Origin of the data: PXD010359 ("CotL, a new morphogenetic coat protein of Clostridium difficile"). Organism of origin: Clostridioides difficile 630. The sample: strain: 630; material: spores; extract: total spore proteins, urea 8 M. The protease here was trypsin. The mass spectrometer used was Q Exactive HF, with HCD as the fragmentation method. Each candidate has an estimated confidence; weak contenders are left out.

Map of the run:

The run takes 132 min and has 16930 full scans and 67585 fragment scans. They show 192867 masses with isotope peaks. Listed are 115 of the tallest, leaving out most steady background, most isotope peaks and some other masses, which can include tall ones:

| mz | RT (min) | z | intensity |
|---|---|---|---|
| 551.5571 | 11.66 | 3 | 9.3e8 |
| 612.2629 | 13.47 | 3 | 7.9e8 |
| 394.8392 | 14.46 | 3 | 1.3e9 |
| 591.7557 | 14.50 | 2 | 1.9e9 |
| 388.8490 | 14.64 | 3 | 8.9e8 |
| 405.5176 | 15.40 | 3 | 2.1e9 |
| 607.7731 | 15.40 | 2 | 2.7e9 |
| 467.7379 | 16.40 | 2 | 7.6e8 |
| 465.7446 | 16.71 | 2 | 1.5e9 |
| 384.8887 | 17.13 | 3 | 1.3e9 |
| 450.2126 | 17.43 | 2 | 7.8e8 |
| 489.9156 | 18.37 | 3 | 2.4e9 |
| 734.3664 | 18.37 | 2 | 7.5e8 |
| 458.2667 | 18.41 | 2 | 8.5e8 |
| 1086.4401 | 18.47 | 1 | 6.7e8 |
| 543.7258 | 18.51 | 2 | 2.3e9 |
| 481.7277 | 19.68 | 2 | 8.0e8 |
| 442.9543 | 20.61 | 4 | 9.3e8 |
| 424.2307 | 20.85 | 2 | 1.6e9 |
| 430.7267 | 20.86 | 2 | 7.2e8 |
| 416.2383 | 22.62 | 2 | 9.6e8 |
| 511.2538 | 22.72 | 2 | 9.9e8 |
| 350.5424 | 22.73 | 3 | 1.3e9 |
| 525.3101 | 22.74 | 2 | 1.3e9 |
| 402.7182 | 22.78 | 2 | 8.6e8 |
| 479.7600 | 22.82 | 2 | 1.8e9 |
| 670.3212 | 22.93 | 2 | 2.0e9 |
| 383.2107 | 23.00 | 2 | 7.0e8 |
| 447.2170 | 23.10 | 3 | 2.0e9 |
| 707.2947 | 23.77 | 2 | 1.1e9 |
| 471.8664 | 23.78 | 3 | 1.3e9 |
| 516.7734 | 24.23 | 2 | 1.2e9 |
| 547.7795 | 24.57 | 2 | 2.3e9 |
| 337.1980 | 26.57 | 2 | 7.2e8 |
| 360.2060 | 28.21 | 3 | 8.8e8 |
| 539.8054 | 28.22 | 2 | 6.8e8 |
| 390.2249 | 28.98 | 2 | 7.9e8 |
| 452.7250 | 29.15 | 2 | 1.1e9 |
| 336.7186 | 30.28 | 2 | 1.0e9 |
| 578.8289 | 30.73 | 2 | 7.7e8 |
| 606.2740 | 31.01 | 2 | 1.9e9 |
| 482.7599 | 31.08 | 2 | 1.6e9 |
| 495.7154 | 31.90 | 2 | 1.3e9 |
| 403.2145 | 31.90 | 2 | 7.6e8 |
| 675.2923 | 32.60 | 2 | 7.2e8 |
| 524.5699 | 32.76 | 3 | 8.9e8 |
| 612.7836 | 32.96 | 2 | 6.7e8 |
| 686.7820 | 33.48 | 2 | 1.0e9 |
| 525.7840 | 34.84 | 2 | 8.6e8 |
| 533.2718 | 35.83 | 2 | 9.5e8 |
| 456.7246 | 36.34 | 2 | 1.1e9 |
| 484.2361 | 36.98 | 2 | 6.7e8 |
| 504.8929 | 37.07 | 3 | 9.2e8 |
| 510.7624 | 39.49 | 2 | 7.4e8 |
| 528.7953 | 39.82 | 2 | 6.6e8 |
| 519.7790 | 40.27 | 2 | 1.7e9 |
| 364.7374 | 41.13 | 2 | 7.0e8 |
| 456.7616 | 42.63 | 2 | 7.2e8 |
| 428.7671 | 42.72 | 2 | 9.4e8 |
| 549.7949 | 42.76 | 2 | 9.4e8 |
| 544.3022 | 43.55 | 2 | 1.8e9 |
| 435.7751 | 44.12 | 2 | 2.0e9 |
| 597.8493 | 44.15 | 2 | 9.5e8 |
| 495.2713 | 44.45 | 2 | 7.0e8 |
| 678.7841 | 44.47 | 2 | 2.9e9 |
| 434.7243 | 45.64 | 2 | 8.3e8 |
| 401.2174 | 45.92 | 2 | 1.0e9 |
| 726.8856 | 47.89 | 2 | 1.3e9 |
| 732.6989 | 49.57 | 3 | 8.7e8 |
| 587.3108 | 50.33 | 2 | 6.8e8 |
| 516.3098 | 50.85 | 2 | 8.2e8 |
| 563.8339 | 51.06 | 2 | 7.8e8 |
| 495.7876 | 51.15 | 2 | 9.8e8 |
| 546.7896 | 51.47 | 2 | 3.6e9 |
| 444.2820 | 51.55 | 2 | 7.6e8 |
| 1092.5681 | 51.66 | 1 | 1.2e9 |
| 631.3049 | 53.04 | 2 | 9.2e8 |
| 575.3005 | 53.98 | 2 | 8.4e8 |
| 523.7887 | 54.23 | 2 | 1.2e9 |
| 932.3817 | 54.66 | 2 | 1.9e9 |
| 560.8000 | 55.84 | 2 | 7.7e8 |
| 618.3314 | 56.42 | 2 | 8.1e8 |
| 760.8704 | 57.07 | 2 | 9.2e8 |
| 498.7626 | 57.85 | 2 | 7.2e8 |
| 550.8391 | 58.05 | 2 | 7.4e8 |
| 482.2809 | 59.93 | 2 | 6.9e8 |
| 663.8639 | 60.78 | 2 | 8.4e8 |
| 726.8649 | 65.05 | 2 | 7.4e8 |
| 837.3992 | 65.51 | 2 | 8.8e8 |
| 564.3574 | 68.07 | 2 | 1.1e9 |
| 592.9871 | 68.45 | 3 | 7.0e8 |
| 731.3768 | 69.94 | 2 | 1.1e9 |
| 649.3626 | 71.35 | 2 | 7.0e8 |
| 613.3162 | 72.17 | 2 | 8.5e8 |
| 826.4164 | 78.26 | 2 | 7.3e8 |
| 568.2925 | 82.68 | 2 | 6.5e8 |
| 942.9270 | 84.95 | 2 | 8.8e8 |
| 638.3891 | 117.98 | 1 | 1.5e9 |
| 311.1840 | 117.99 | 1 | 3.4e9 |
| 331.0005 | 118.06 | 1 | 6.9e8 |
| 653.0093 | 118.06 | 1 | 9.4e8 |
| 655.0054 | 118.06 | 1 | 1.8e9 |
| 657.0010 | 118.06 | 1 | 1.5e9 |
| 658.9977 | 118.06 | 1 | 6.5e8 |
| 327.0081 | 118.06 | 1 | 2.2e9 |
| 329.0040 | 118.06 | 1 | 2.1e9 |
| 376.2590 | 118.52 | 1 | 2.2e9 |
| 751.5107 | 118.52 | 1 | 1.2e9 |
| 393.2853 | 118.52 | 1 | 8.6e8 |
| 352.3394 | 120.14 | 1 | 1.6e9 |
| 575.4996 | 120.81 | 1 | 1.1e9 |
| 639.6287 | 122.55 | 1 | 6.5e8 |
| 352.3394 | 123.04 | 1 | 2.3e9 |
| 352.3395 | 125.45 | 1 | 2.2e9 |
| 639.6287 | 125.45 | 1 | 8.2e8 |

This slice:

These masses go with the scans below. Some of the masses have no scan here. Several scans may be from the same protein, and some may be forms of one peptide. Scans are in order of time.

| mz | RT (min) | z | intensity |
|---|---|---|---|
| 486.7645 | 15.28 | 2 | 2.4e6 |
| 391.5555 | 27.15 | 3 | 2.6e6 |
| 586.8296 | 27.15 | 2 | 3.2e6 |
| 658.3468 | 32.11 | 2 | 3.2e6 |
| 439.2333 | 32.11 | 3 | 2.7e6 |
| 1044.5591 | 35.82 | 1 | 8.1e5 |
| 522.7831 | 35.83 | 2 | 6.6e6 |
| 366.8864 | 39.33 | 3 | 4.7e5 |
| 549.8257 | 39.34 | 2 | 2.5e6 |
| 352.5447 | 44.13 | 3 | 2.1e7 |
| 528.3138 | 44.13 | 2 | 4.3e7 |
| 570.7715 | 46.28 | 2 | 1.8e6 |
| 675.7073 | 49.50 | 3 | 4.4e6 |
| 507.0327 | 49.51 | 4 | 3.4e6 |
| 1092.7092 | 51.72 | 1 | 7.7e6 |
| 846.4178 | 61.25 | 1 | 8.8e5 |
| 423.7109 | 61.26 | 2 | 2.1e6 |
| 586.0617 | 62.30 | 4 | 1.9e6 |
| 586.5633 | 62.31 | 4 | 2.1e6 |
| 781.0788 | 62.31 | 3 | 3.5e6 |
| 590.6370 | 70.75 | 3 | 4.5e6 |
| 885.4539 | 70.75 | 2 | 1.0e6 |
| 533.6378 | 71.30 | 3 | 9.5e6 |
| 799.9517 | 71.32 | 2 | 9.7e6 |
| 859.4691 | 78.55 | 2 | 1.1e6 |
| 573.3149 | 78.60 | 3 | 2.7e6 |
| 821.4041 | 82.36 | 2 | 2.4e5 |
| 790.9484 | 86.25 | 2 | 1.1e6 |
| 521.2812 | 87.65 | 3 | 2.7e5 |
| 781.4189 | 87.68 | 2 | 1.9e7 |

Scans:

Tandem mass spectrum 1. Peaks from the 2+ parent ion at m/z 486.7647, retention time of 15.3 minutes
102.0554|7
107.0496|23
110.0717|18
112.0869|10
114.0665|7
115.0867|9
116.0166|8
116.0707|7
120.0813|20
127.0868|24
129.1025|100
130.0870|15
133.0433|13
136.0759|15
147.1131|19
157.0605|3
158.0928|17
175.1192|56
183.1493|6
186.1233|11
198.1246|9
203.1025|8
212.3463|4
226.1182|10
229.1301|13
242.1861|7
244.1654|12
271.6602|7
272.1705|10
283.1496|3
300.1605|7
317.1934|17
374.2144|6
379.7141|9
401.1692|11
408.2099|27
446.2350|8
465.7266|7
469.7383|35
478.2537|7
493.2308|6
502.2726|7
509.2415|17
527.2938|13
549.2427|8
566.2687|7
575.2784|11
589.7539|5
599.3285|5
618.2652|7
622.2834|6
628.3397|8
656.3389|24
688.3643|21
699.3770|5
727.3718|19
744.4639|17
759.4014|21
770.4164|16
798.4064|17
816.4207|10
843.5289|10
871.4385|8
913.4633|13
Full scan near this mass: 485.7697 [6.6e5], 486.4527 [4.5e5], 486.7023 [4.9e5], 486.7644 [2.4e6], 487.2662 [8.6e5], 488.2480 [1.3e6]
Best candidate: [+57.0215]-RAIEEAAR
Match probability: 70%
Runners-up: none found
Assigned peaks:
imm E: 102.0554
imm R-NH3: 112.0869
y1-NH3: 158.0928
y1: 175.1192
y2-NH3: 229.1301
y3: 317.1934
int(EEAA): 401.1692
y4: 446.2350
parent-NH3^2+: 478.2537
b4: 527.2938
y5: 575.2784
a5: 628.3397
b5: 656.3389
y6: 688.3643
a6: 699.3770
b6: 727.3718
y7: 759.4014
a7: 770.4164
b7: 798.4064

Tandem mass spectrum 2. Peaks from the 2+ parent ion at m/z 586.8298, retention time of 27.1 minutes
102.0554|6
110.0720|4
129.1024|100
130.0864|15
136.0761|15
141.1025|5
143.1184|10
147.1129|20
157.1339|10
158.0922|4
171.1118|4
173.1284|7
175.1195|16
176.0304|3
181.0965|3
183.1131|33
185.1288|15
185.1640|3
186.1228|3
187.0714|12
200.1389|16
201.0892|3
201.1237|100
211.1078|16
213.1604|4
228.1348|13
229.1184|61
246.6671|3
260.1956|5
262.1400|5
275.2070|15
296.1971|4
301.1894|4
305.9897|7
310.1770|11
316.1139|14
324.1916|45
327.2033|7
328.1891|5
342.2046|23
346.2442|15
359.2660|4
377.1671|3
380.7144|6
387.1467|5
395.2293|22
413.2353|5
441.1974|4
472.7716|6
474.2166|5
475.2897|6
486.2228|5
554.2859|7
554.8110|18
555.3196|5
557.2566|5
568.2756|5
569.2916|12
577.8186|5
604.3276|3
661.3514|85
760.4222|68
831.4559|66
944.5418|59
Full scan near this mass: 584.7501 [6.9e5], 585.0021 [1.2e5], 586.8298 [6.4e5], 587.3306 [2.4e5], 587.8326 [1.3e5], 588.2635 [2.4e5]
Best candidate: EVLAVGEEAKK
Match probability: 99%
Runners-up: none found
Assigned peaks:
a1: 102.0554
y1-H2O: 129.1024
y1-NH3: 130.0864
int(AV-CO): 143.1184
y1: 147.1129
int(LA-CO): 157.1339
int(AV): 171.1118
int(LA): 185.1288
int(VL-CO): 185.1640
int(GE): 187.0714
int(AK): 200.1389
a2: 201.1237
b2-H2O: 211.1078
int(VL): 213.1604
int(AVG): 228.1348
b2: 229.1184
y2: 275.2070
int(GEE): 316.1139
b3-H2O: 324.1916
b3: 342.2046
y3: 346.2442
y7^2+: 380.7144
b4-H2O: 395.2293
b4: 413.2353
y9^2+: 472.7716
y4: 475.2897
parent-H2O^2+: 577.8186
y5: 604.3276
y6: 661.3514
y7: 760.4222
y8: 831.4559
y9: 944.5418

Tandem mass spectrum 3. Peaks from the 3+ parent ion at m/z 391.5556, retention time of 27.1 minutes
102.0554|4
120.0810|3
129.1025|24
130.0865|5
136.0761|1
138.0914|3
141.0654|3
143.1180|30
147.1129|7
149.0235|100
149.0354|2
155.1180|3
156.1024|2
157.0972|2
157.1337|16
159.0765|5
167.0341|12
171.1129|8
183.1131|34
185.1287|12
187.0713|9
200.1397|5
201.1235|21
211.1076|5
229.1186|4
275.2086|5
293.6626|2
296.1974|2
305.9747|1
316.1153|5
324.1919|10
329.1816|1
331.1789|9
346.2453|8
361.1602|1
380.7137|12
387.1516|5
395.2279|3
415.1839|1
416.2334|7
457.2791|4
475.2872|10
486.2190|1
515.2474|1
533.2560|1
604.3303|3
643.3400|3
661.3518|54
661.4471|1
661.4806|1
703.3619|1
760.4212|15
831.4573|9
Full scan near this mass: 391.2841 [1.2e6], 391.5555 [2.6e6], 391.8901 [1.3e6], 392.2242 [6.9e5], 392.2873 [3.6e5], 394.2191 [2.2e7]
Same neutral mass as scan 2, at another charge and at about the same time. Shared peaks include scan 2's y2, y3, y4, y5, y6, y7, y7^2+ and y8.
Best candidate: EVLAVGEEAKK
Match probability: 99%
Runners-up: none found
Assigned peaks:
a1: 102.0554
y1-H2O: 129.1025
y1-NH3: 130.0865
int(AV-CO): 143.1180
y1: 147.1129
int(VG): 157.0972
int(LA-CO): 157.1337
int(GE-CO): 159.0765
int(AV): 171.1129
int(LA): 185.1287
int(GE): 187.0713
int(AK): 200.1397
a2: 201.1235
b2-H2O: 211.1076
b2: 229.1186
y2: 275.2086
y5-H2O^2+: 293.6626
int(GEE): 316.1153
b3-H2O: 324.1919
int(EAK): 329.1816
y6^2+: 331.1789
y3: 346.2453
y7^2+: 380.7137
int(GEEA): 387.1516
b4-H2O: 395.2279
int(VGEE): 415.1839
y8^2+: 416.2334
y4-H2O: 457.2791
y4: 475.2872
y5: 604.3303
y6-H2O: 643.3400
y6: 661.3518
y7: 760.4212
y8: 831.4573

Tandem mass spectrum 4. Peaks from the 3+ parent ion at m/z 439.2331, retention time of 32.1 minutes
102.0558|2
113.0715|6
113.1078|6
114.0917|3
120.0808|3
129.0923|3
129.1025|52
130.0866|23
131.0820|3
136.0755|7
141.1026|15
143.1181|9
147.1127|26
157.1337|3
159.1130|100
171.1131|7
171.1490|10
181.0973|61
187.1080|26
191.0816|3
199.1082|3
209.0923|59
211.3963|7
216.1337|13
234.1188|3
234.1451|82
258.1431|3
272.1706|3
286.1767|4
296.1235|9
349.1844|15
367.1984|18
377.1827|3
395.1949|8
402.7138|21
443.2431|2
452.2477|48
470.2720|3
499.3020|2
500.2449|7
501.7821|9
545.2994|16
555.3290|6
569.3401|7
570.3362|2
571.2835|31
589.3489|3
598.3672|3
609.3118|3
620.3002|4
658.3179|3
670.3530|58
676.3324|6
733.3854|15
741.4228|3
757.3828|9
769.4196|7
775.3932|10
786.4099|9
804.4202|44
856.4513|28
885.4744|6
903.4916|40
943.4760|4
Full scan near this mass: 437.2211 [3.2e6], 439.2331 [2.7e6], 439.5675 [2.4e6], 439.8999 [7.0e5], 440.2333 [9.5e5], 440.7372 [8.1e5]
Best candidate: EPSVVAIRDDSK
Match probability: 99%
Runners-up: none found
Assigned peaks:
a1: 102.0558
y1-H2O: 129.1025
y1-NH3: 130.0866
int(VA-CO): 143.1181
y1: 147.1127
int(SV-CO): 159.1130
int(VA): 171.1131
int(SV): 187.1080
a2: 199.1082
b2-H2O: 209.0923
y2-H2O: 216.1337
y2: 234.1451
int(SVV): 286.1767
b3-H2O: 296.1235
y6^2+: 367.1984
b4-H2O: 395.1949
y7^2+: 402.7138
y8-H2O^2+: 443.2431
y8^2+: 452.2477
int(IRDD): 500.2449
y9^2+: 501.7821
y10^2+: 545.2994
y5: 620.3002
y6: 733.3854
y7-H2O: 786.4099
y7: 804.4202
y8-H2O: 885.4744
y8: 903.4916

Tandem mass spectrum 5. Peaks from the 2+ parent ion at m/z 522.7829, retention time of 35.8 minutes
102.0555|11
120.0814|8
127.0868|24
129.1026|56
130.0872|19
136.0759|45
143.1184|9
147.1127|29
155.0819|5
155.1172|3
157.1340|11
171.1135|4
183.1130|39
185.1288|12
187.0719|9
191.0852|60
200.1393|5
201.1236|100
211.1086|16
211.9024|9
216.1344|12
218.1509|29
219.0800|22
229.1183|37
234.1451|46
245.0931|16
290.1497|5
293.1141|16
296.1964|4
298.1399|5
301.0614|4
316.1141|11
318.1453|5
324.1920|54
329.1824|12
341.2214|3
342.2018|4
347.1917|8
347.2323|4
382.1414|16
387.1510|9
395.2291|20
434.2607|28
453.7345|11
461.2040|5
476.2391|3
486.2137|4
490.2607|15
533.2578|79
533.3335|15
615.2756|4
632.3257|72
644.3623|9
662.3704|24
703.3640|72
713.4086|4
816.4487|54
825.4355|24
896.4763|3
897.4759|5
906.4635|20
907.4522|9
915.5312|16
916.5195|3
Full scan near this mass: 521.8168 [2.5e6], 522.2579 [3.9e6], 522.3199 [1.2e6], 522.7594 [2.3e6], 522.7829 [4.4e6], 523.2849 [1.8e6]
Against scan 3, this peptide measures about 128.09 Da lighter. Shared peaks include scan 3's b2 and y1. Shifted by that mass: that scan's y3 to 218.1509 (y2 here), y4 to 347.1917 (y3 here), y5 to 476.2391 (y4 here), y6 to 533.2578 (y5 here), y7 to 632.3257 (y6 here).
Best candidate: EVLAVGEEAK
Match probability: 99%
Runners-up: none found
Assigned peaks:
a1: 102.0555
y1-H2O: 129.1026
y1-NH3: 130.0872
int(AV-CO): 143.1184
y1: 147.1127
int(LA-CO): 157.1340
int(AV): 171.1135
int(LA): 185.1288
int(GE): 187.0719
y2-H2O: 200.1393
a2: 201.1236
b2-H2O: 211.1086
y2: 218.1509
b2: 229.1183
int(GEE): 316.1141
b3-H2O: 324.1920
y3-H2O: 329.1824
int(LAVG): 341.2214
b3: 342.2018
y3: 347.1917
int(GEEA): 387.1510
b4-H2O: 395.2291
y4: 476.2391
y5: 533.2578
y6: 632.3257
y7: 703.3640
y8: 816.4487
Looks chimeric with: M[+15.9949]AYEVSISK [z=2] - b2 219.0800, y2 234.1451, y3 347.2323, b3 382.1414, y4 434.2607, y5 533.3335, y6 662.3704, y7 825.4355, y8 896.4763

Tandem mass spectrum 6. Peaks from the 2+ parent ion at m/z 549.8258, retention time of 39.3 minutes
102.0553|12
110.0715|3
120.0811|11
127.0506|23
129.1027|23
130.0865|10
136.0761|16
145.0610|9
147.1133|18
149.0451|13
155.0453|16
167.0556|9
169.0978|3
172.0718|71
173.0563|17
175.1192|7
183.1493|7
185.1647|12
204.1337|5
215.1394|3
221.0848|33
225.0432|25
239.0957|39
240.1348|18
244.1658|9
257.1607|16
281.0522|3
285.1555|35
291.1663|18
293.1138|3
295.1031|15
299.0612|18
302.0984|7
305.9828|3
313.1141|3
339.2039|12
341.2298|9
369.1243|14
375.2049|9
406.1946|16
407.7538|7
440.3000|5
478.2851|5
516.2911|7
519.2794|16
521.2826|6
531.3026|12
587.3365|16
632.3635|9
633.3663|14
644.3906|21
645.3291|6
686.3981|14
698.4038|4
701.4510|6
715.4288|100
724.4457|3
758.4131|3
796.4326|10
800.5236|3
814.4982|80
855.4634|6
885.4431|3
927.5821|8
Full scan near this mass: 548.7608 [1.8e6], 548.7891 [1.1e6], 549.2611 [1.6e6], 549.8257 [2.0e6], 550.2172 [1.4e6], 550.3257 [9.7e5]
Best candidate: GNIVAIRPMK
Match probability: 99%
Runners-up: none found
Assigned peaks:
y1-H2O: 129.1027
y1-NH3: 130.0865
y1: 147.1133
b2-NH3: 155.0453
b2: 172.0718
a3: 257.1607
b3: 285.1555
int(AIR): 341.2298
y3: 375.2049
y7^2+: 407.7538
int(VAIR): 440.3000
y4: 531.3026
y5: 644.3906
y6-NH3: 698.4038
y6: 715.4288
b7: 724.4457
y7: 814.4982
y8: 927.5821

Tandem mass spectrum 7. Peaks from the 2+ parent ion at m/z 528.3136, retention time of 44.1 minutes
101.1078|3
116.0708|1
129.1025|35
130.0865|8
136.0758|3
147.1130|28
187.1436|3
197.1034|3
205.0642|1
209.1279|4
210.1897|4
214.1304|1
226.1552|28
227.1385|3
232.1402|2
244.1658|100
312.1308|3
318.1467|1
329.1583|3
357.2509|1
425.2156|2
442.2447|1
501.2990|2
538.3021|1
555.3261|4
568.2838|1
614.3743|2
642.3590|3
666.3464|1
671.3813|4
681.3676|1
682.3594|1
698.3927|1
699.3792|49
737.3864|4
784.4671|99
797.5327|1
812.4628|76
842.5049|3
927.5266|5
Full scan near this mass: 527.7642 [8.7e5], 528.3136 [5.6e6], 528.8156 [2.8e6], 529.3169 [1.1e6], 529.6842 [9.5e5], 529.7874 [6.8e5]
Best candidate: GRDLISGLPK
Match probability: 99%
Runners-up: none found
Assigned peaks:
imm K: 101.1078
y1-H2O: 129.1025
y1-NH3: 130.0865
y1: 147.1130
b2-NH3: 197.1034
b2: 214.1304
y2-H2O: 226.1552
y2-NH3: 227.1385
y2: 244.1658
b3-NH3: 312.1308
b3: 329.1583
y3: 357.2509
b4-NH3: 425.2156
b4: 442.2447
y5: 501.2990
b5-NH3: 538.3021
b5: 555.3261
b6: 642.3590
a7: 671.3813
b7-H2O: 681.3676
b7-NH3: 682.3594
b7: 699.3792
a8: 784.4671
b8: 812.4628
y8: 842.5049

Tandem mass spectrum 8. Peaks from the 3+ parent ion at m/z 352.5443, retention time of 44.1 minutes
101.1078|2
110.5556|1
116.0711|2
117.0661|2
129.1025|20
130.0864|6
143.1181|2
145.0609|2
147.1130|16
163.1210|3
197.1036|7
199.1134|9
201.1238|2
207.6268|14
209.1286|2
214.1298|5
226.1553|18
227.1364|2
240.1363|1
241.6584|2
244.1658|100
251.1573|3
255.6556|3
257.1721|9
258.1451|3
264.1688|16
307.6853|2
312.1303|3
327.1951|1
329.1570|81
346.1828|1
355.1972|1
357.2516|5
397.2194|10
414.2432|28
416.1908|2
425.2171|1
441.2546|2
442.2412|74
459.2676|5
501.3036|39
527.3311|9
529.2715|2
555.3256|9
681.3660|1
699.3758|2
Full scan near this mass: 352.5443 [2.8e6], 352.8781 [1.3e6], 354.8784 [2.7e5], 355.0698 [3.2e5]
The same neutral mass as scan 7, at another charge and at about the same time. The peaks in common include that scan's b3, b4, b5, b7, y1, y2, y3 and y5.
Best candidate: GRDLISGLPK
Match probability: 99%
Runners-up: none found
Assigned peaks:
imm K: 101.1078
int(SG-CO): 117.0661
y1-H2O: 129.1025
y1-NH3: 130.0864
int(SG): 145.0609
y1: 147.1130
b2-NH3: 197.1036
int(IS): 201.1238
b2: 214.1298
y2-H2O: 226.1553
y2-NH3: 227.1364
int(ISG-H2O): 240.1363
y2: 244.1658
y5^2+: 251.1573
int(ISG): 258.1451
b3-NH3: 312.1303
b3: 329.1570
int(SGLP): 355.1972
y3: 357.2516
a4: 414.2432
b4-NH3: 425.2171
b4: 442.2412
y5: 501.3036
a5: 527.3311
b5: 555.3256
b7-H2O: 681.3660
b7: 699.3758

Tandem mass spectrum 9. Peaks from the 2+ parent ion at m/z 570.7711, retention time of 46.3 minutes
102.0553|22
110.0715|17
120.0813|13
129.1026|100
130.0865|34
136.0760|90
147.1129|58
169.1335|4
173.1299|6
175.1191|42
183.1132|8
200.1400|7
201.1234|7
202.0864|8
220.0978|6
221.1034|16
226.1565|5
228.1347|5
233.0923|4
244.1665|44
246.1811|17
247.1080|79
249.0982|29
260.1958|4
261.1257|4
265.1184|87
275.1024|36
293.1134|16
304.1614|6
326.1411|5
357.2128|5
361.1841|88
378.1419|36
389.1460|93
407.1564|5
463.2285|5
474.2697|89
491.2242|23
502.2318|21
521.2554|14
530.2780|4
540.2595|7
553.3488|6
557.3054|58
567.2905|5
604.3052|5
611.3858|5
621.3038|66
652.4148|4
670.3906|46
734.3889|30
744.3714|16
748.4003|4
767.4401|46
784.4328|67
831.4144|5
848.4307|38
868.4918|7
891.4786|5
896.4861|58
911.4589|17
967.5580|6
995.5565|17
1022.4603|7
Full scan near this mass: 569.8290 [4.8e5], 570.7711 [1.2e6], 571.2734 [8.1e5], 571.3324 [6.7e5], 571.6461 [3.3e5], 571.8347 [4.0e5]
Best candidate: EYNLM[+15.9949]IGER
Match probability: 99%
Runners-up: none found
Assigned peaks:
a1: 102.0553
imm Y: 136.0760
y1: 175.1191
int(NL-CO): 200.1400
int(NL): 228.1347
int(LM[+15.9949]): 261.1257
a2: 265.1184
b2-H2O: 275.1024
b2: 293.1134
y2: 304.1614
y3: 361.1841
b3-H2O: 389.1460
b3: 407.1564
y4: 474.2697
b4-H2O: 502.2318
y5-CH4SO: 557.3054
y5: 621.3038
y6-CH4SO: 670.3906
y6: 734.3889
y7-CH4SO: 784.4328
y7: 848.4307

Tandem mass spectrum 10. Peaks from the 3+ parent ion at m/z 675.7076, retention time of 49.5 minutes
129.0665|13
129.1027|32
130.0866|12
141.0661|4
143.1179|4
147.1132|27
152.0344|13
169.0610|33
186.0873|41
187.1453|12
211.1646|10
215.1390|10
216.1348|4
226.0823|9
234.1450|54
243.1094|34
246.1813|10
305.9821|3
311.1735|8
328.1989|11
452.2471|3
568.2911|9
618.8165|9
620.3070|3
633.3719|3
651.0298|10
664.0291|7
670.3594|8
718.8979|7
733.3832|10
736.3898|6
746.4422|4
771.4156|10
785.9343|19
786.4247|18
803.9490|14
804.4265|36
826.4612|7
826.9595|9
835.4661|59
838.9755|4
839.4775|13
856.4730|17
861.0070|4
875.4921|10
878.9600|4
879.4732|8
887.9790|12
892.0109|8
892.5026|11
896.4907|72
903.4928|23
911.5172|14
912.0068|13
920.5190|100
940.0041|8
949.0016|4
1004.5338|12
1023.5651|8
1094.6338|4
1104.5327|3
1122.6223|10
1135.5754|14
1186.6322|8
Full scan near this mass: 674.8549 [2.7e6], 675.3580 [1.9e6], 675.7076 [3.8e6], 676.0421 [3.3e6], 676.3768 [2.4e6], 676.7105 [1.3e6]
Relative to scan 4, the neutral mass is about 709.42 Da heavier. Shared peaks include that scan's y1, y2, y5, y6, y7, y8 and y8^2+.
Best candidate: GQGIVVREPSVVAIRDDSK
Match probability: 99%
Runners-up: none found
Assigned peaks:
y1-H2O: 129.1027
y1-NH3: 130.0866
y1: 147.1132
b2-NH3: 169.0610
b2: 186.0873
y2-H2O: 216.1348
b3-NH3: 226.0823
y2: 234.1450
b3: 243.1094
y8^2+: 452.2471
y5: 620.3070
y6: 733.3832
y13^2+: 736.3898
y14^2+: 785.9343
y7-H2O: 786.4247
y7: 804.4265
y15-H2O^2+: 826.4612
y15-NH3^2+: 826.9595
y15^2+: 835.4661
b16^2+: 838.9755
b8: 839.4775
b17-NH3^2+: 887.9790
y16^2+: 892.0109
b17^2+: 896.4907
y8: 903.4928
y17-H2O^2+: 911.5172
y17-NH3^2+: 912.0068
y17^2+: 920.5190
b18^2+: 940.0041
b10: 1023.5651
a11: 1094.6338
b11: 1122.6223
y11: 1186.6322

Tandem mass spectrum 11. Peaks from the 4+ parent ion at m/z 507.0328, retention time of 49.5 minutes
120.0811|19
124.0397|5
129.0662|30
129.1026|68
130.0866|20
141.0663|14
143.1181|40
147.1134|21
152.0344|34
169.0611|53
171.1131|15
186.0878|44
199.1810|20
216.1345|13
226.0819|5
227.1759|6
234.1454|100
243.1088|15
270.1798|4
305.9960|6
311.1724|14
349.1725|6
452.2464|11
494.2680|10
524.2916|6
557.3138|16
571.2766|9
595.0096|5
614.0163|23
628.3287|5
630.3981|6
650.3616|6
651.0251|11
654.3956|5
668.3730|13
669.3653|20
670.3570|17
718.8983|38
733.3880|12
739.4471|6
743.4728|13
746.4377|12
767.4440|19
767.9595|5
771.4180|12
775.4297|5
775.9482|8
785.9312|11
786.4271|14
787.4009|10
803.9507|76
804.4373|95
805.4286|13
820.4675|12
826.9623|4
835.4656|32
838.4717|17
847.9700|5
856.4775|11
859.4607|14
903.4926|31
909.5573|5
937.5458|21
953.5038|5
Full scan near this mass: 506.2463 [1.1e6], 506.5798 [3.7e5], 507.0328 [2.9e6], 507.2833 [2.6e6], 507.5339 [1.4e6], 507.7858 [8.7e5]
Same neutral mass as scan 10, at another charge and at about the same time. Shared peaks include scan 10's b3, y1, y2, y6, y8, y8^2+, y14^2+ and y15^2+.
Best candidate: GQGIVVREPSVVAIRDDSK
Match probability: 99%
Runners-up: none found
Assigned peaks:
y1-H2O: 129.1026
y1-NH3: 130.0866
y1: 147.1134
b2-NH3: 169.0611
b2: 186.0878
y2-H2O: 216.1345
b3-NH3: 226.0819
y2: 234.1454
b3: 243.1088
int(GIV): 270.1798
y3: 349.1725
y8^2+: 452.2464
y14^3+: 524.2916
y15^3+: 557.3138
y16^3+: 595.0096
y17^3+: 614.0163
y6: 733.3880
y14^2+: 785.9312
y14^2+ isotope: 786.4271
y7-NH3: 787.4009
y15-NH3^2+: 826.9623
y15^2+: 835.4656
y8: 903.4926

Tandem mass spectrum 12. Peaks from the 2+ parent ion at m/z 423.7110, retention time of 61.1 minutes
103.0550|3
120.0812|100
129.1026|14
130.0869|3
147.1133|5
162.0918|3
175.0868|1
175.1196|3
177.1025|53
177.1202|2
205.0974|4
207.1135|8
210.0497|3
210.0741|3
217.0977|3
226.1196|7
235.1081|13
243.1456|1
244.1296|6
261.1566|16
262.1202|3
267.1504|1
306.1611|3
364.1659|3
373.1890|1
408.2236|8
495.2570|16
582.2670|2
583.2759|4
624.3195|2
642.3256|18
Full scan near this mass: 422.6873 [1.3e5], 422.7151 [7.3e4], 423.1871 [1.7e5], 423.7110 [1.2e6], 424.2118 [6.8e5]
Best candidate: GFFSFNK
Match probability: 99%
Runners-up: none found
Assigned peaks:
imm F: 120.0812
y1-H2O: 129.1026
y1-NH3: 130.0869
y1: 147.1133
a2: 177.1025
b2: 205.0974
int(FS-CO): 207.1135
int(FS-H2O): 217.0977
int(FS): 235.1081
y2-H2O: 243.1456
y2-NH3: 244.1296
y2: 261.1566
int(FN): 262.1202
y3: 408.2236
y4: 495.2570
y5-H2O: 624.3195
y5: 642.3256

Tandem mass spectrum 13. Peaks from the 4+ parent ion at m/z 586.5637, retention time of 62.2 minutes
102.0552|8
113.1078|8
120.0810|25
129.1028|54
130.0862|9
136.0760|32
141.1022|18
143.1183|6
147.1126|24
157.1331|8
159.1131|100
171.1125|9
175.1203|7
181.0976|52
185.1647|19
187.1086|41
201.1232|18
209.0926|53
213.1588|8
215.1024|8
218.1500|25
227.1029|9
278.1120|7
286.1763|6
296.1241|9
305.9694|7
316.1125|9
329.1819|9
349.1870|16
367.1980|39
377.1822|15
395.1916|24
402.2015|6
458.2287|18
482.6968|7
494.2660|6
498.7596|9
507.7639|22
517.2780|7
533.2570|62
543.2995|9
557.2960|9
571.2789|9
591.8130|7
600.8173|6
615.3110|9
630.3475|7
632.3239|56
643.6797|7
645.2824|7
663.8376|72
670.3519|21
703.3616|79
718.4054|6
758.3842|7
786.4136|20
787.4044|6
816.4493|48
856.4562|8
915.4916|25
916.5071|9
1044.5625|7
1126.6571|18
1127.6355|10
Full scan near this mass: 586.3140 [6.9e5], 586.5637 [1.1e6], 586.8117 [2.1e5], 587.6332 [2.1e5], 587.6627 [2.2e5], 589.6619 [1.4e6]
Best candidate: EPSVVAIRDDSKEVLAVGEEAK via the M+2 peak
Match probability: 99%
Runners-up: none found
Assigned peaks:
a1: 102.0552
y1-H2O: 129.1028
y1-NH3: 130.0862
y1: 147.1126
y2-NH3: 201.1232
b2-H2O: 209.0926
y2: 218.1500
b2: 227.1029
int(SVV): 286.1763
b3-H2O: 296.1241
int(GEE): 316.1125
y3-H2O: 329.1819
b4-H2O: 395.1916
y4-H2O: 458.2287
b5-H2O: 494.2660
y5: 533.2570
y12^2+: 630.3475
y6: 632.3239
y18^3+: 643.6797
y7: 703.3616
y8: 816.4493
y17^2+: 915.4916
y10: 1044.5625

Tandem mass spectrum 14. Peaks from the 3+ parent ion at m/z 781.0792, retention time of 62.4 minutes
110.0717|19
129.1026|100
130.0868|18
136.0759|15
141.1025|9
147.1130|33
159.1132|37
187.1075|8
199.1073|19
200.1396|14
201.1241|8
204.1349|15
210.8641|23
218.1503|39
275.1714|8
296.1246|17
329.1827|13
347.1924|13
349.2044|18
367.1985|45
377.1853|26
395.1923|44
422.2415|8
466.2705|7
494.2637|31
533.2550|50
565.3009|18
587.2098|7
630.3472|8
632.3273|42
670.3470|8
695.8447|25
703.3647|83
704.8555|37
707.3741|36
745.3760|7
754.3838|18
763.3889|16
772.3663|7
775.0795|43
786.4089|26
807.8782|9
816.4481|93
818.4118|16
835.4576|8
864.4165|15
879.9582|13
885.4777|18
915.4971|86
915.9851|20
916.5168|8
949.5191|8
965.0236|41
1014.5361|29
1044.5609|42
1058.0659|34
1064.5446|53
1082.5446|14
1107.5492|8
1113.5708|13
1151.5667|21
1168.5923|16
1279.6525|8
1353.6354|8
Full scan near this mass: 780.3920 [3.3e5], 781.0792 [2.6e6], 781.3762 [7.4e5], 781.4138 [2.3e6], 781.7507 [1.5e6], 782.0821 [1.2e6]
Relative to scan 4, this peptide measures about 1025.54 Da heavier. Shared peaks include that scan's y1. Moved by the same mass, divided by the ion's charge: scan 4's y6^2+ to 879.9582 (y16^2+ here), y8^2+ to 965.0236 (y18^2+ here), y9^2+ to 1014.5361 (y19^2+ here), y10^2+ to 1058.0659 (y20^2+ here).
Best candidate: EPSVVAIRDDSKEVLAVGEEAK
Match probability: 99%
Runners-up: none found
Assigned peaks:
y1-H2O: 129.1026
y1-NH3: 130.0868
y1: 147.1130
int(SV-CO): 159.1132
int(SV): 187.1075
a2: 199.1073
y2-H2O: 200.1396
y2-NH3: 201.1241
y2: 218.1503
b3-H2O: 296.1246
y3-H2O: 329.1827
y3: 347.1924
b4-H2O: 395.1923
b5-H2O: 494.2637
y5: 533.2550
b6-H2O: 565.3009
y12^2+: 630.3472
y6: 632.3273
y7: 703.3647
b13-H2O^2+: 704.8555
y14^2+: 745.3760
b14-H2O^2+: 754.3838
b14^2+: 763.3889
parent-H2O^3+: 775.0795
y8: 816.4481
b8-NH3: 835.4576
y16^2+: 879.9582
y9: 915.4971
b9-H2O: 949.5191
y18^2+: 965.0236
y19^2+: 1014.5361
y10: 1044.5609
y20^2+: 1058.0659
b10-H2O: 1064.5446
b10: 1082.5446
b11-H2O: 1151.5667
b12-H2O: 1279.6525

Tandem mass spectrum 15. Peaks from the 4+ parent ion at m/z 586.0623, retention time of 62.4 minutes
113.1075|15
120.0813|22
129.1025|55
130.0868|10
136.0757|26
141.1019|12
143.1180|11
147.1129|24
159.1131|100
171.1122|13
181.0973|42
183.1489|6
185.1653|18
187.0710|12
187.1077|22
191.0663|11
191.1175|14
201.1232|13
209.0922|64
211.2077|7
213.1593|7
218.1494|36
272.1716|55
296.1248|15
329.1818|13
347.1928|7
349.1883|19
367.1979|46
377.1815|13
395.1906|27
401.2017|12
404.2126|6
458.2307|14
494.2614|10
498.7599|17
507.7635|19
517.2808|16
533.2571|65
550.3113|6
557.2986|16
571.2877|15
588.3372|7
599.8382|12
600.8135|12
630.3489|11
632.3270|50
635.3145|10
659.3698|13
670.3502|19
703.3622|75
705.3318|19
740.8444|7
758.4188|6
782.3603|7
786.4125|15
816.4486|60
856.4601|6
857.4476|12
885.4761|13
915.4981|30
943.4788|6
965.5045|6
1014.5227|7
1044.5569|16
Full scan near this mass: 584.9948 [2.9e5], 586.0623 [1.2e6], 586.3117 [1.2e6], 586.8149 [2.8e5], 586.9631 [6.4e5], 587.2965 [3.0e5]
The same neutral mass as scan 14, at another charge and at about the same time. Recurring here: that scan's y2, y3, y5, y6, y7, y8, y10 and y12^2+.
Best candidate: EPSVVAIRDDSKEVLAVGEEAK
Match probability: 90%
Runners-up: none found
Assigned peaks:
y1-H2O: 129.1025
y1-NH3: 130.0868
int(VA-CO): 143.1180
y1: 147.1129
int(SV-CO): 159.1131
int(VA): 171.1122
int(VL-CO): 185.1653
int(GE): 187.0710
int(SV): 187.1077
y2-NH3: 201.1232
b2-H2O: 209.0922
int(VL): 213.1593
y2: 218.1494
b3-H2O: 296.1248
y3-H2O: 329.1818
y3: 347.1928
b4-H2O: 395.1906
y4-H2O: 458.2307
b5-H2O: 494.2614
y5: 533.2571
y12^2+: 630.3489
y6: 632.3270
y7: 703.3622
y8: 816.4486
y10: 1044.5569

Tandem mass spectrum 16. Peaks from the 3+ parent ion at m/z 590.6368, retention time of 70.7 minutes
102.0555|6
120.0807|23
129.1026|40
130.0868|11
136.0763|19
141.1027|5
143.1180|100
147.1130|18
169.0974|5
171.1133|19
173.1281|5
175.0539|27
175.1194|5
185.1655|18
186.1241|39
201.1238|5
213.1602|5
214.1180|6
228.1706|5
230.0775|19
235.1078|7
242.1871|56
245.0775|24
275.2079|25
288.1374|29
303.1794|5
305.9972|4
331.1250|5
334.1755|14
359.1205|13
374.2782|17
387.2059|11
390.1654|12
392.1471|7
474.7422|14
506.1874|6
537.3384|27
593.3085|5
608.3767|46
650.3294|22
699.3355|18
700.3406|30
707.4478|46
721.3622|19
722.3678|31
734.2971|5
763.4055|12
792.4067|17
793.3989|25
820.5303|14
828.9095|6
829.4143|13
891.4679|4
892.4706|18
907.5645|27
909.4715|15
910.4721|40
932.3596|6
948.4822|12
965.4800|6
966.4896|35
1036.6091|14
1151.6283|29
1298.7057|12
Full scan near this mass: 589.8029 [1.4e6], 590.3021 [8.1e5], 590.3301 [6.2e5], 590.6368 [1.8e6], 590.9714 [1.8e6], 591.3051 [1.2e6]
Best candidate: IGGDEFDESIVAYVKK
Match probability: 99%
Runners-up: none found
Assigned peaks:
imm E: 102.0555
imm F: 120.0807
y1-H2O: 129.1026
y1-NH3: 130.0868
imm Y: 136.0763
a2: 143.1180
y1: 147.1130
b2: 171.1133
int(GGD): 230.0775
y2: 275.2079
int(VAY): 334.1755
int(GGDE): 359.1205
y3: 374.2782
int(DEF): 392.1471
y4: 537.3384
y5: 608.3767
y6: 707.4478
b7: 734.2971
y7: 820.5303
y15^2+: 828.9095
y8: 907.5645
b9-H2O: 932.3596
y9: 1036.6091
y10: 1151.6283
y11: 1298.7057

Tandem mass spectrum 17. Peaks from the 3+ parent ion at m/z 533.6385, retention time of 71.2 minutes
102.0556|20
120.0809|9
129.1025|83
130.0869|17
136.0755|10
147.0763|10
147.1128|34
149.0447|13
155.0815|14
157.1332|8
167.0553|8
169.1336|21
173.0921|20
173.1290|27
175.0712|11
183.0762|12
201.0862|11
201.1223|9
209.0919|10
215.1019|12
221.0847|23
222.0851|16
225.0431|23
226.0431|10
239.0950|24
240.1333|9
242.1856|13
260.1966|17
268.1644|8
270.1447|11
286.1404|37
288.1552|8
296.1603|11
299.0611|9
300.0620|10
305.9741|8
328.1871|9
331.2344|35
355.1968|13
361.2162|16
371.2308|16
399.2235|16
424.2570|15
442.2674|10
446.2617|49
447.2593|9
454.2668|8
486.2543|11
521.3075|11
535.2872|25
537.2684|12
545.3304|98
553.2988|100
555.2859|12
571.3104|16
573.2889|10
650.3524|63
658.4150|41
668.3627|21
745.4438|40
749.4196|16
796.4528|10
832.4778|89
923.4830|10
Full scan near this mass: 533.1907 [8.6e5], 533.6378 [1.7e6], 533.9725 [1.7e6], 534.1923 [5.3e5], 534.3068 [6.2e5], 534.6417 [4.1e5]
Best candidate: EALKEPVSSIVDAIK
Match probability: 99%
Runners-up: none found
Assigned peaks:
a1: 102.0556
y1-H2O: 129.1025
y1-NH3: 130.0869
int(SS-CO): 147.0763
y1: 147.1128
a2: 173.0921
int(SI-CO): 173.1290
int(SS): 175.0712
b2-H2O: 183.0762
b2: 201.0862
int(SI): 201.1223
int(VD): 215.1019
y2-H2O: 242.1856
y2: 260.1966
int(SSI-H2O): 270.1447
int(VDA): 286.1404
int(SSI): 288.1552
b3-H2O: 296.1603
int(IVD): 328.1871
y3: 331.2344
int(KEP): 355.1968
int(LKE): 371.2308
int(IVDA): 399.2235
b4-H2O: 424.2570
b4: 442.2674
y4: 446.2617
int(KEPV): 454.2668
y5: 545.3304
b5-H2O: 553.2988
b5: 571.3104
b6-H2O: 650.3524
y6: 658.4150
b6: 668.3627
y7: 745.4438
b7-H2O: 749.4196
y8: 832.4778
b9-H2O: 923.4830

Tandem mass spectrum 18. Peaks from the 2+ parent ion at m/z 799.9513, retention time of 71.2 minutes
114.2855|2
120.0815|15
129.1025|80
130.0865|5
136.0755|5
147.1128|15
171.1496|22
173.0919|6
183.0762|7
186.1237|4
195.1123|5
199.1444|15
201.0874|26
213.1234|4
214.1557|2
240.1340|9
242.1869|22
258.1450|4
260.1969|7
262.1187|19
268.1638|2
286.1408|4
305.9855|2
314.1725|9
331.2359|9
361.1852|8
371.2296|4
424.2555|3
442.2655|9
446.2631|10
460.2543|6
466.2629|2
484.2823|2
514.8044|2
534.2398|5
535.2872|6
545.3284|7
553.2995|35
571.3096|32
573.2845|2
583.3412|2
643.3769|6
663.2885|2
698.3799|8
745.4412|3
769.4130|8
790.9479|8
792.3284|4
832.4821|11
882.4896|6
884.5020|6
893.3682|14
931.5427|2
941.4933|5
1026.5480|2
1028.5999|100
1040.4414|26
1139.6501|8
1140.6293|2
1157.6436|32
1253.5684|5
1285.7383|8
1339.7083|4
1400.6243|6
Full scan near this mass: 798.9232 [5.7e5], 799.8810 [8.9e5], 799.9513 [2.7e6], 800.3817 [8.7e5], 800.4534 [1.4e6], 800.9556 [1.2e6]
The same neutral mass as scan 17, in a different charge state and at about the same time. The peaks in common include scan 17's b5, y1, y2, y3, y4, y5, y7 and y8.
Best candidate: EALKEPVSSIVDAIK
Match probability: 99%
Runners-up: none found
Assigned peaks:
y1-H2O: 129.1025
y1-NH3: 130.0865
y1: 147.1128
a2: 173.0919
b2-H2O: 183.0762
b2: 201.0874
int(KE-H2O): 240.1340
y2-H2O: 242.1869
int(KE): 258.1450
y2: 260.1969
int(VDA): 286.1408
b3: 314.1725
y3: 331.2359
int(LKE): 371.2296
b4-H2O: 424.2555
b4: 442.2655
y4: 446.2631
y10^2+: 514.8044
y5: 545.3284
b5-H2O: 553.2995
b5: 571.3096
y12^2+: 643.3769
y7: 745.4412
parent-H2O^2+: 790.9479
y8: 832.4821
y9: 931.5427
b9: 941.4933
y10: 1028.5999
y11-H2O: 1139.6501
y11-NH3: 1140.6293
y11: 1157.6436
y12: 1285.7383
b13: 1339.7083

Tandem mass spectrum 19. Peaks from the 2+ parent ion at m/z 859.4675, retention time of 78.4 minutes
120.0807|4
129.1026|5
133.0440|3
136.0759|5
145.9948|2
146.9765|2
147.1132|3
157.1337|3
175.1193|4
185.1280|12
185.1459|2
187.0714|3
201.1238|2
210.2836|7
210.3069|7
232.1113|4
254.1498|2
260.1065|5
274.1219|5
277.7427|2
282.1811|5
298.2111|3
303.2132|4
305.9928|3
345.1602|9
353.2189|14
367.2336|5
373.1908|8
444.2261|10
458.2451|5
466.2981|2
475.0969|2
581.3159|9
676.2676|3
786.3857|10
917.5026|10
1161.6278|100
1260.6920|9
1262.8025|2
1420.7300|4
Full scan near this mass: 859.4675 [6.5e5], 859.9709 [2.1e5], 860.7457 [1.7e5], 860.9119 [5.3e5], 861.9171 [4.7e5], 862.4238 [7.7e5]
Best candidate: IAIC[+57.0215]VPFGVTEVEKR
Match probability: 99%
Runners-up: none found
Assigned peaks:
imm F: 120.0807
imm C(cam): 133.0440
a2: 157.1337
y1: 175.1193
b2: 185.1280
int(VT): 201.1238
int(C[+57.0215]V-CO): 232.1113
int(C[+57.0215]V): 260.1065
int(IC[+57.0215]): 274.1219
b3: 298.2111
y2: 303.2132
int(AIC[+57.0215]): 345.1602
int(IC[+57.0215]V): 373.1908
int(AIC[+57.0215]V): 444.2261
b4: 458.2451
y10^2+: 581.3159
y8: 917.5026
y10: 1161.6278
y11: 1260.6920
y12: 1420.7300

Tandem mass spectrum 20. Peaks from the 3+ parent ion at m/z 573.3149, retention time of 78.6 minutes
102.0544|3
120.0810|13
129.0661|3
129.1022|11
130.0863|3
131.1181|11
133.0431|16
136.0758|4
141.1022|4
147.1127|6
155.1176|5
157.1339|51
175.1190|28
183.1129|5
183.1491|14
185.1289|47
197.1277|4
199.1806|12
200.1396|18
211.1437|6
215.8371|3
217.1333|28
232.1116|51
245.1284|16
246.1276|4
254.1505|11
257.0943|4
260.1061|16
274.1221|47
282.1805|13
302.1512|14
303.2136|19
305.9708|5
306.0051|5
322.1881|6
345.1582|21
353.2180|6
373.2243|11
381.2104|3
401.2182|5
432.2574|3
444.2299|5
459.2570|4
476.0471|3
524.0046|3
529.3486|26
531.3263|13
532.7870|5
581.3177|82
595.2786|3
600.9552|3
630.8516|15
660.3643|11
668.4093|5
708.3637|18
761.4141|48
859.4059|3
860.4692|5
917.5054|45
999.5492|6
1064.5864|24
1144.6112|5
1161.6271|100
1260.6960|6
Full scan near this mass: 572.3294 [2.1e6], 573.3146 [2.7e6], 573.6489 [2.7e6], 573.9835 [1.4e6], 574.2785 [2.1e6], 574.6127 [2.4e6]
The same neutral mass as scan 19, at another charge and at about the same time. The peaks in common include that scan's b2, y1, y2, y8, y10, y10^2+ and y11.
Best candidate: IAIC[+57.0215]VPFGVTEVEKR
Match probability: 99%
Runners-up: none found
Assigned peaks:
imm E: 102.0544
imm F: 120.0810
imm C(cam): 133.0431
a2: 157.1339
y1: 175.1190
b2: 185.1289
int(VP): 197.1277
int(PF-CO): 217.1333
int(C[+57.0215]V-CO): 232.1116
int(PF): 245.1284
int(IC[+57.0215]-CO): 246.1276
int(C[+57.0215]V): 260.1061
int(IC[+57.0215]): 274.1221
int(PFG): 302.1512
y2: 303.2136
int(AIC[+57.0215]): 345.1582
y6^2+: 381.2104
int(VPFG): 401.2182
y3: 432.2574
int(AIC[+57.0215]V): 444.2299
y8^2+: 459.2570
y4: 531.3263
y9^2+: 532.7870
y10^2+: 581.3177
y11^2+: 630.8516
y5: 660.3643
y6: 761.4141
y8: 917.5054
y10-NH3: 1144.6112
y10: 1161.6271
y11: 1260.6960

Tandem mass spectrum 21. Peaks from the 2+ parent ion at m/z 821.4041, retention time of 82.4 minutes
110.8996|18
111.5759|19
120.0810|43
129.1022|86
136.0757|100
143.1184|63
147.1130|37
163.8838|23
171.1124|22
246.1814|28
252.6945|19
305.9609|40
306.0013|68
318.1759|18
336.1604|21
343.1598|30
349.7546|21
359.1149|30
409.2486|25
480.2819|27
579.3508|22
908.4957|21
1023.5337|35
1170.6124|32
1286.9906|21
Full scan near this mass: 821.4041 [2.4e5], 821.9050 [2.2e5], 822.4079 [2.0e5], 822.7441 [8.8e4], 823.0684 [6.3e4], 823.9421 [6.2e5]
Against scan 16, this peptide measures about 128.09 Da lighter. Recurring here: scan 16's b2 and y1. Shifted by that mass: that scan's y3 to 246.1814 (y2 here), y4 to 409.2486 (y3 here), y5 to 480.2819 (y4 here), y6 to 579.3508 (y5 here), y9 to 908.4957 (y8 here).
Best candidate: IGGDEFDESIVAYVK
Match probability: 99%
Runners-up: none found
Assigned peaks:
imm F: 120.0810
y1-H2O: 129.1022
imm Y: 136.0757
a2: 143.1184
y1: 147.1130
b2: 171.1124
y2: 246.1814
b4: 343.1598
y3: 409.2486
y4: 480.2819
y5: 579.3508
y8: 908.4957
y9: 1023.5337
y10: 1170.6124

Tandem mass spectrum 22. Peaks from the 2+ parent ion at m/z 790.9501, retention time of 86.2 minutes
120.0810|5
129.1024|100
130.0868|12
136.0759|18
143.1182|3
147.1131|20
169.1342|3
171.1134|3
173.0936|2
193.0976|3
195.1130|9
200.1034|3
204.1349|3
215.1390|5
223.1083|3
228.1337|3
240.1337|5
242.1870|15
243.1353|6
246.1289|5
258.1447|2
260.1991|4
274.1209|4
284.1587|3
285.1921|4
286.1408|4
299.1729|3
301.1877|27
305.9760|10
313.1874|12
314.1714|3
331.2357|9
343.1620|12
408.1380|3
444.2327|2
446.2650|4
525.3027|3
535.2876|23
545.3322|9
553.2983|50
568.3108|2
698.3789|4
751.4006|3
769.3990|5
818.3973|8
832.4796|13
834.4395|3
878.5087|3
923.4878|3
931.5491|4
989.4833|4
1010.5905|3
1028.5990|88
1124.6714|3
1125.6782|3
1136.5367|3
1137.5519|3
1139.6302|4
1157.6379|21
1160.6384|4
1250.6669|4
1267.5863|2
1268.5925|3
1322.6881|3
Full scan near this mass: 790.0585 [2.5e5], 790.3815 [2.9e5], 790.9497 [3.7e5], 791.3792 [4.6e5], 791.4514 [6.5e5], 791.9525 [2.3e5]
Compared with scan 18, this peptide measures about 18.00 Da lighter. Shared peaks include that scan's y2, y3, y4, y5, y8, y9, y10 and y11. Moved by the same mass: scan 18's b5 to 553.2983, b9 to 923.4878.
Best candidate: E[-18.0106]ALKEPVSSIVDAIK
Match probability: 75%
Runners-up: EALKE[-18.0106]PVSSIVDAIK [10%]
Same sequence; the site is what is uncertain.
Assigned peaks (top candidate):
y1-H2O: 129.1024
y1-NH3: 130.0868
y1: 147.1131
int(KE-H2O): 240.1337
y2-H2O: 242.1870
int(KE): 258.1447
y2: 260.1991
int(VDA): 286.1408
y3: 331.2357
y4: 446.2650
a5: 525.3027
b5-H2O: 535.2876
y5: 545.3322
b5: 553.2983
y8: 832.4796
b9: 923.4878
y9: 931.5491
y10-H2O: 1010.5905
y10: 1028.5990
y11-H2O: 1139.6302
y11: 1157.6379
b12: 1250.6669

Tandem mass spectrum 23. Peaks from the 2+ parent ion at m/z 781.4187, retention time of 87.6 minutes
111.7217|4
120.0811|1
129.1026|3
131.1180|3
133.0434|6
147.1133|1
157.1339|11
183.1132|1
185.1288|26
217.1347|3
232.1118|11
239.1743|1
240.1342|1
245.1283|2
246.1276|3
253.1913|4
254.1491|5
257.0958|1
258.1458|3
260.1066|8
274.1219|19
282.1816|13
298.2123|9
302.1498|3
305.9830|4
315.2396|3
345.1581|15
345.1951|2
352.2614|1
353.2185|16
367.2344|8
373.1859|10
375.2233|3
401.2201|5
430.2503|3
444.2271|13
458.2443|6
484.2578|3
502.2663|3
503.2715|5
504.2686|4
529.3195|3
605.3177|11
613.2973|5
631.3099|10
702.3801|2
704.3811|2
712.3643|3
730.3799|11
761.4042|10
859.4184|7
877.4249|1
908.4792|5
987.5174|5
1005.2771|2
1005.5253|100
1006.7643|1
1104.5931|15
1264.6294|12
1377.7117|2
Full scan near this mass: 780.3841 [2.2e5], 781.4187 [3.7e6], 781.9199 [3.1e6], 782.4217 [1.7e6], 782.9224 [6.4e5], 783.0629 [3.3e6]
Compared with scan 19, the neutral mass is about 156.10 Da lighter. Shared peaks include scan 19's b2, b3 and b4. Shifted by that mass, divided by the ion's charge: scan 19's y2 to 147.1133 (y1 here), y8 to 761.4042 (y7 here), y10 to 1005.5253 (y9 here), y10^2+ to 503.2715 (y9^2+ here), y11 to 1104.5931 (y10 here).
Best candidate: IAIC[+57.0215]VPFGVTEVEK
Match probability: 99%
Runners-up: none found
Assigned peaks:
imm F: 120.0811
y1-H2O: 129.1026
imm C(cam): 133.0434
y1: 147.1133
a2: 157.1339
b2: 185.1288
int(PF-CO): 217.1347
int(C[+57.0215]V-CO): 232.1118
int(PF): 245.1283
int(IC[+57.0215]-CO): 246.1276
y2-H2O: 258.1458
int(C[+57.0215]V): 260.1066
int(IC[+57.0215]): 274.1219
b3: 298.2123
int(PFG): 302.1498
int(AIC[+57.0215]): 345.1581
y3: 375.2233
int(VPFG): 401.2201
a4: 430.2503
int(AIC[+57.0215]V): 444.2271
b4: 458.2443
int(PFGVT): 502.2663
y9^2+: 503.2715
y4: 504.2686
y5: 605.3177
int(PFGVTE): 631.3099
y6: 704.3811
y7: 761.4042
y8: 908.4792
y9-H2O: 987.5174
y9: 1005.5253
y10: 1104.5931
y11: 1264.6294
y12: 1377.7117

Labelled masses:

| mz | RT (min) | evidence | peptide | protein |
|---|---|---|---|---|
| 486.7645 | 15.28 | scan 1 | [+57.0215]-RAIEEAAR (uncertain) | mreB2, if the peptide is right |
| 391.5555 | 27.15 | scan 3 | EVLAVGEEAKK | mreB2 |
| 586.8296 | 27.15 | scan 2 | EVLAVGEEAKK | mreB2 |
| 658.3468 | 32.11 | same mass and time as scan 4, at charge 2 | EPSVVAIRDDSK | mreB2 |
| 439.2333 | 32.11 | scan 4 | EPSVVAIRDDSK | mreB2 |
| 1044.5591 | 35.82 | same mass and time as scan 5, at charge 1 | EVLAVGEEAK | mreB2 |
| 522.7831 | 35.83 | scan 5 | EVLAVGEEAK | mreB2 |
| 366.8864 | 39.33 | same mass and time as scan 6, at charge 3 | GNIVAIRPMK | mreB2 |
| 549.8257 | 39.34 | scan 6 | GNIVAIRPMK | mreB2 |
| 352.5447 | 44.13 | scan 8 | GRDLISGLPK | mreB2 |
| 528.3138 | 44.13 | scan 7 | GRDLISGLPK | mreB2 |
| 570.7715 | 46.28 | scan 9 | EYNLM[+15.9949]IGER | mreB2 |
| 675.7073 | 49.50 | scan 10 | GQGIVVREPSVVAIRDDSK | mreB2 |
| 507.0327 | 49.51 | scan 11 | GQGIVVREPSVVAIRDDSK | mreB2 |
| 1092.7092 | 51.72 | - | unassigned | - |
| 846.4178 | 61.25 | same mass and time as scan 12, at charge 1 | GFFSFNK | mreB2 |
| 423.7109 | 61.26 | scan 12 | GFFSFNK | mreB2 |
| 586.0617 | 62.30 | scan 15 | EPSVVAIRDDSKEVLAVGEEAK | mreB2 |
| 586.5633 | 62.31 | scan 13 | EPSVVAIRDDSKEVLAVGEEAK via the M+2 peak | mreB2 |
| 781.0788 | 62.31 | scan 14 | EPSVVAIRDDSKEVLAVGEEAK | mreB2 |
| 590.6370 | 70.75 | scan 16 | IGGDEFDESIVAYVKK | mreB2 |
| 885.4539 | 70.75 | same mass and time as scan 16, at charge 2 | IGGDEFDESIVAYVKK | mreB2 |
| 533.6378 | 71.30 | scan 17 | EALKEPVSSIVDAIK | mreB2 |
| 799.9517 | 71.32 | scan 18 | EALKEPVSSIVDAIK | mreB2 |
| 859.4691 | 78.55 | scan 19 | IAIC[+57.0215]VPFGVTEVEKR | mreB2 |
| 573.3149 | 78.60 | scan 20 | IAIC[+57.0215]VPFGVTEVEKR | mreB2 |
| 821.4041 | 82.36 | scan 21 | IGGDEFDESIVAYVK | mreB2 |
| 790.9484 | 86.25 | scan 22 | E[-18.0106]ALKEPVSSIVDAIK (site uncertain) | mreB2 |
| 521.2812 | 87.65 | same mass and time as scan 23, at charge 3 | IAIC[+57.0215]VPFGVTEVEK | mreB2 |
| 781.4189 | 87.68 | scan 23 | IAIC[+57.0215]VPFGVTEVEK | mreB2 |

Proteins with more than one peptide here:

- Scans 2, 3, 4, 5, 6, 7, 8, 9, 10, 11, 12, 13, 14, 15, 16, 17, 18, 19, 20, 21, 22 and 23: 14 peptides of Cell shape-determining protein MreB (mreB2, Q18B05). These scans cover residues 11-17, 37-66, 73-82, 114-128, 193-217, 242-251 and 262-276 of its 353 residues. Scan 1 may belong here too.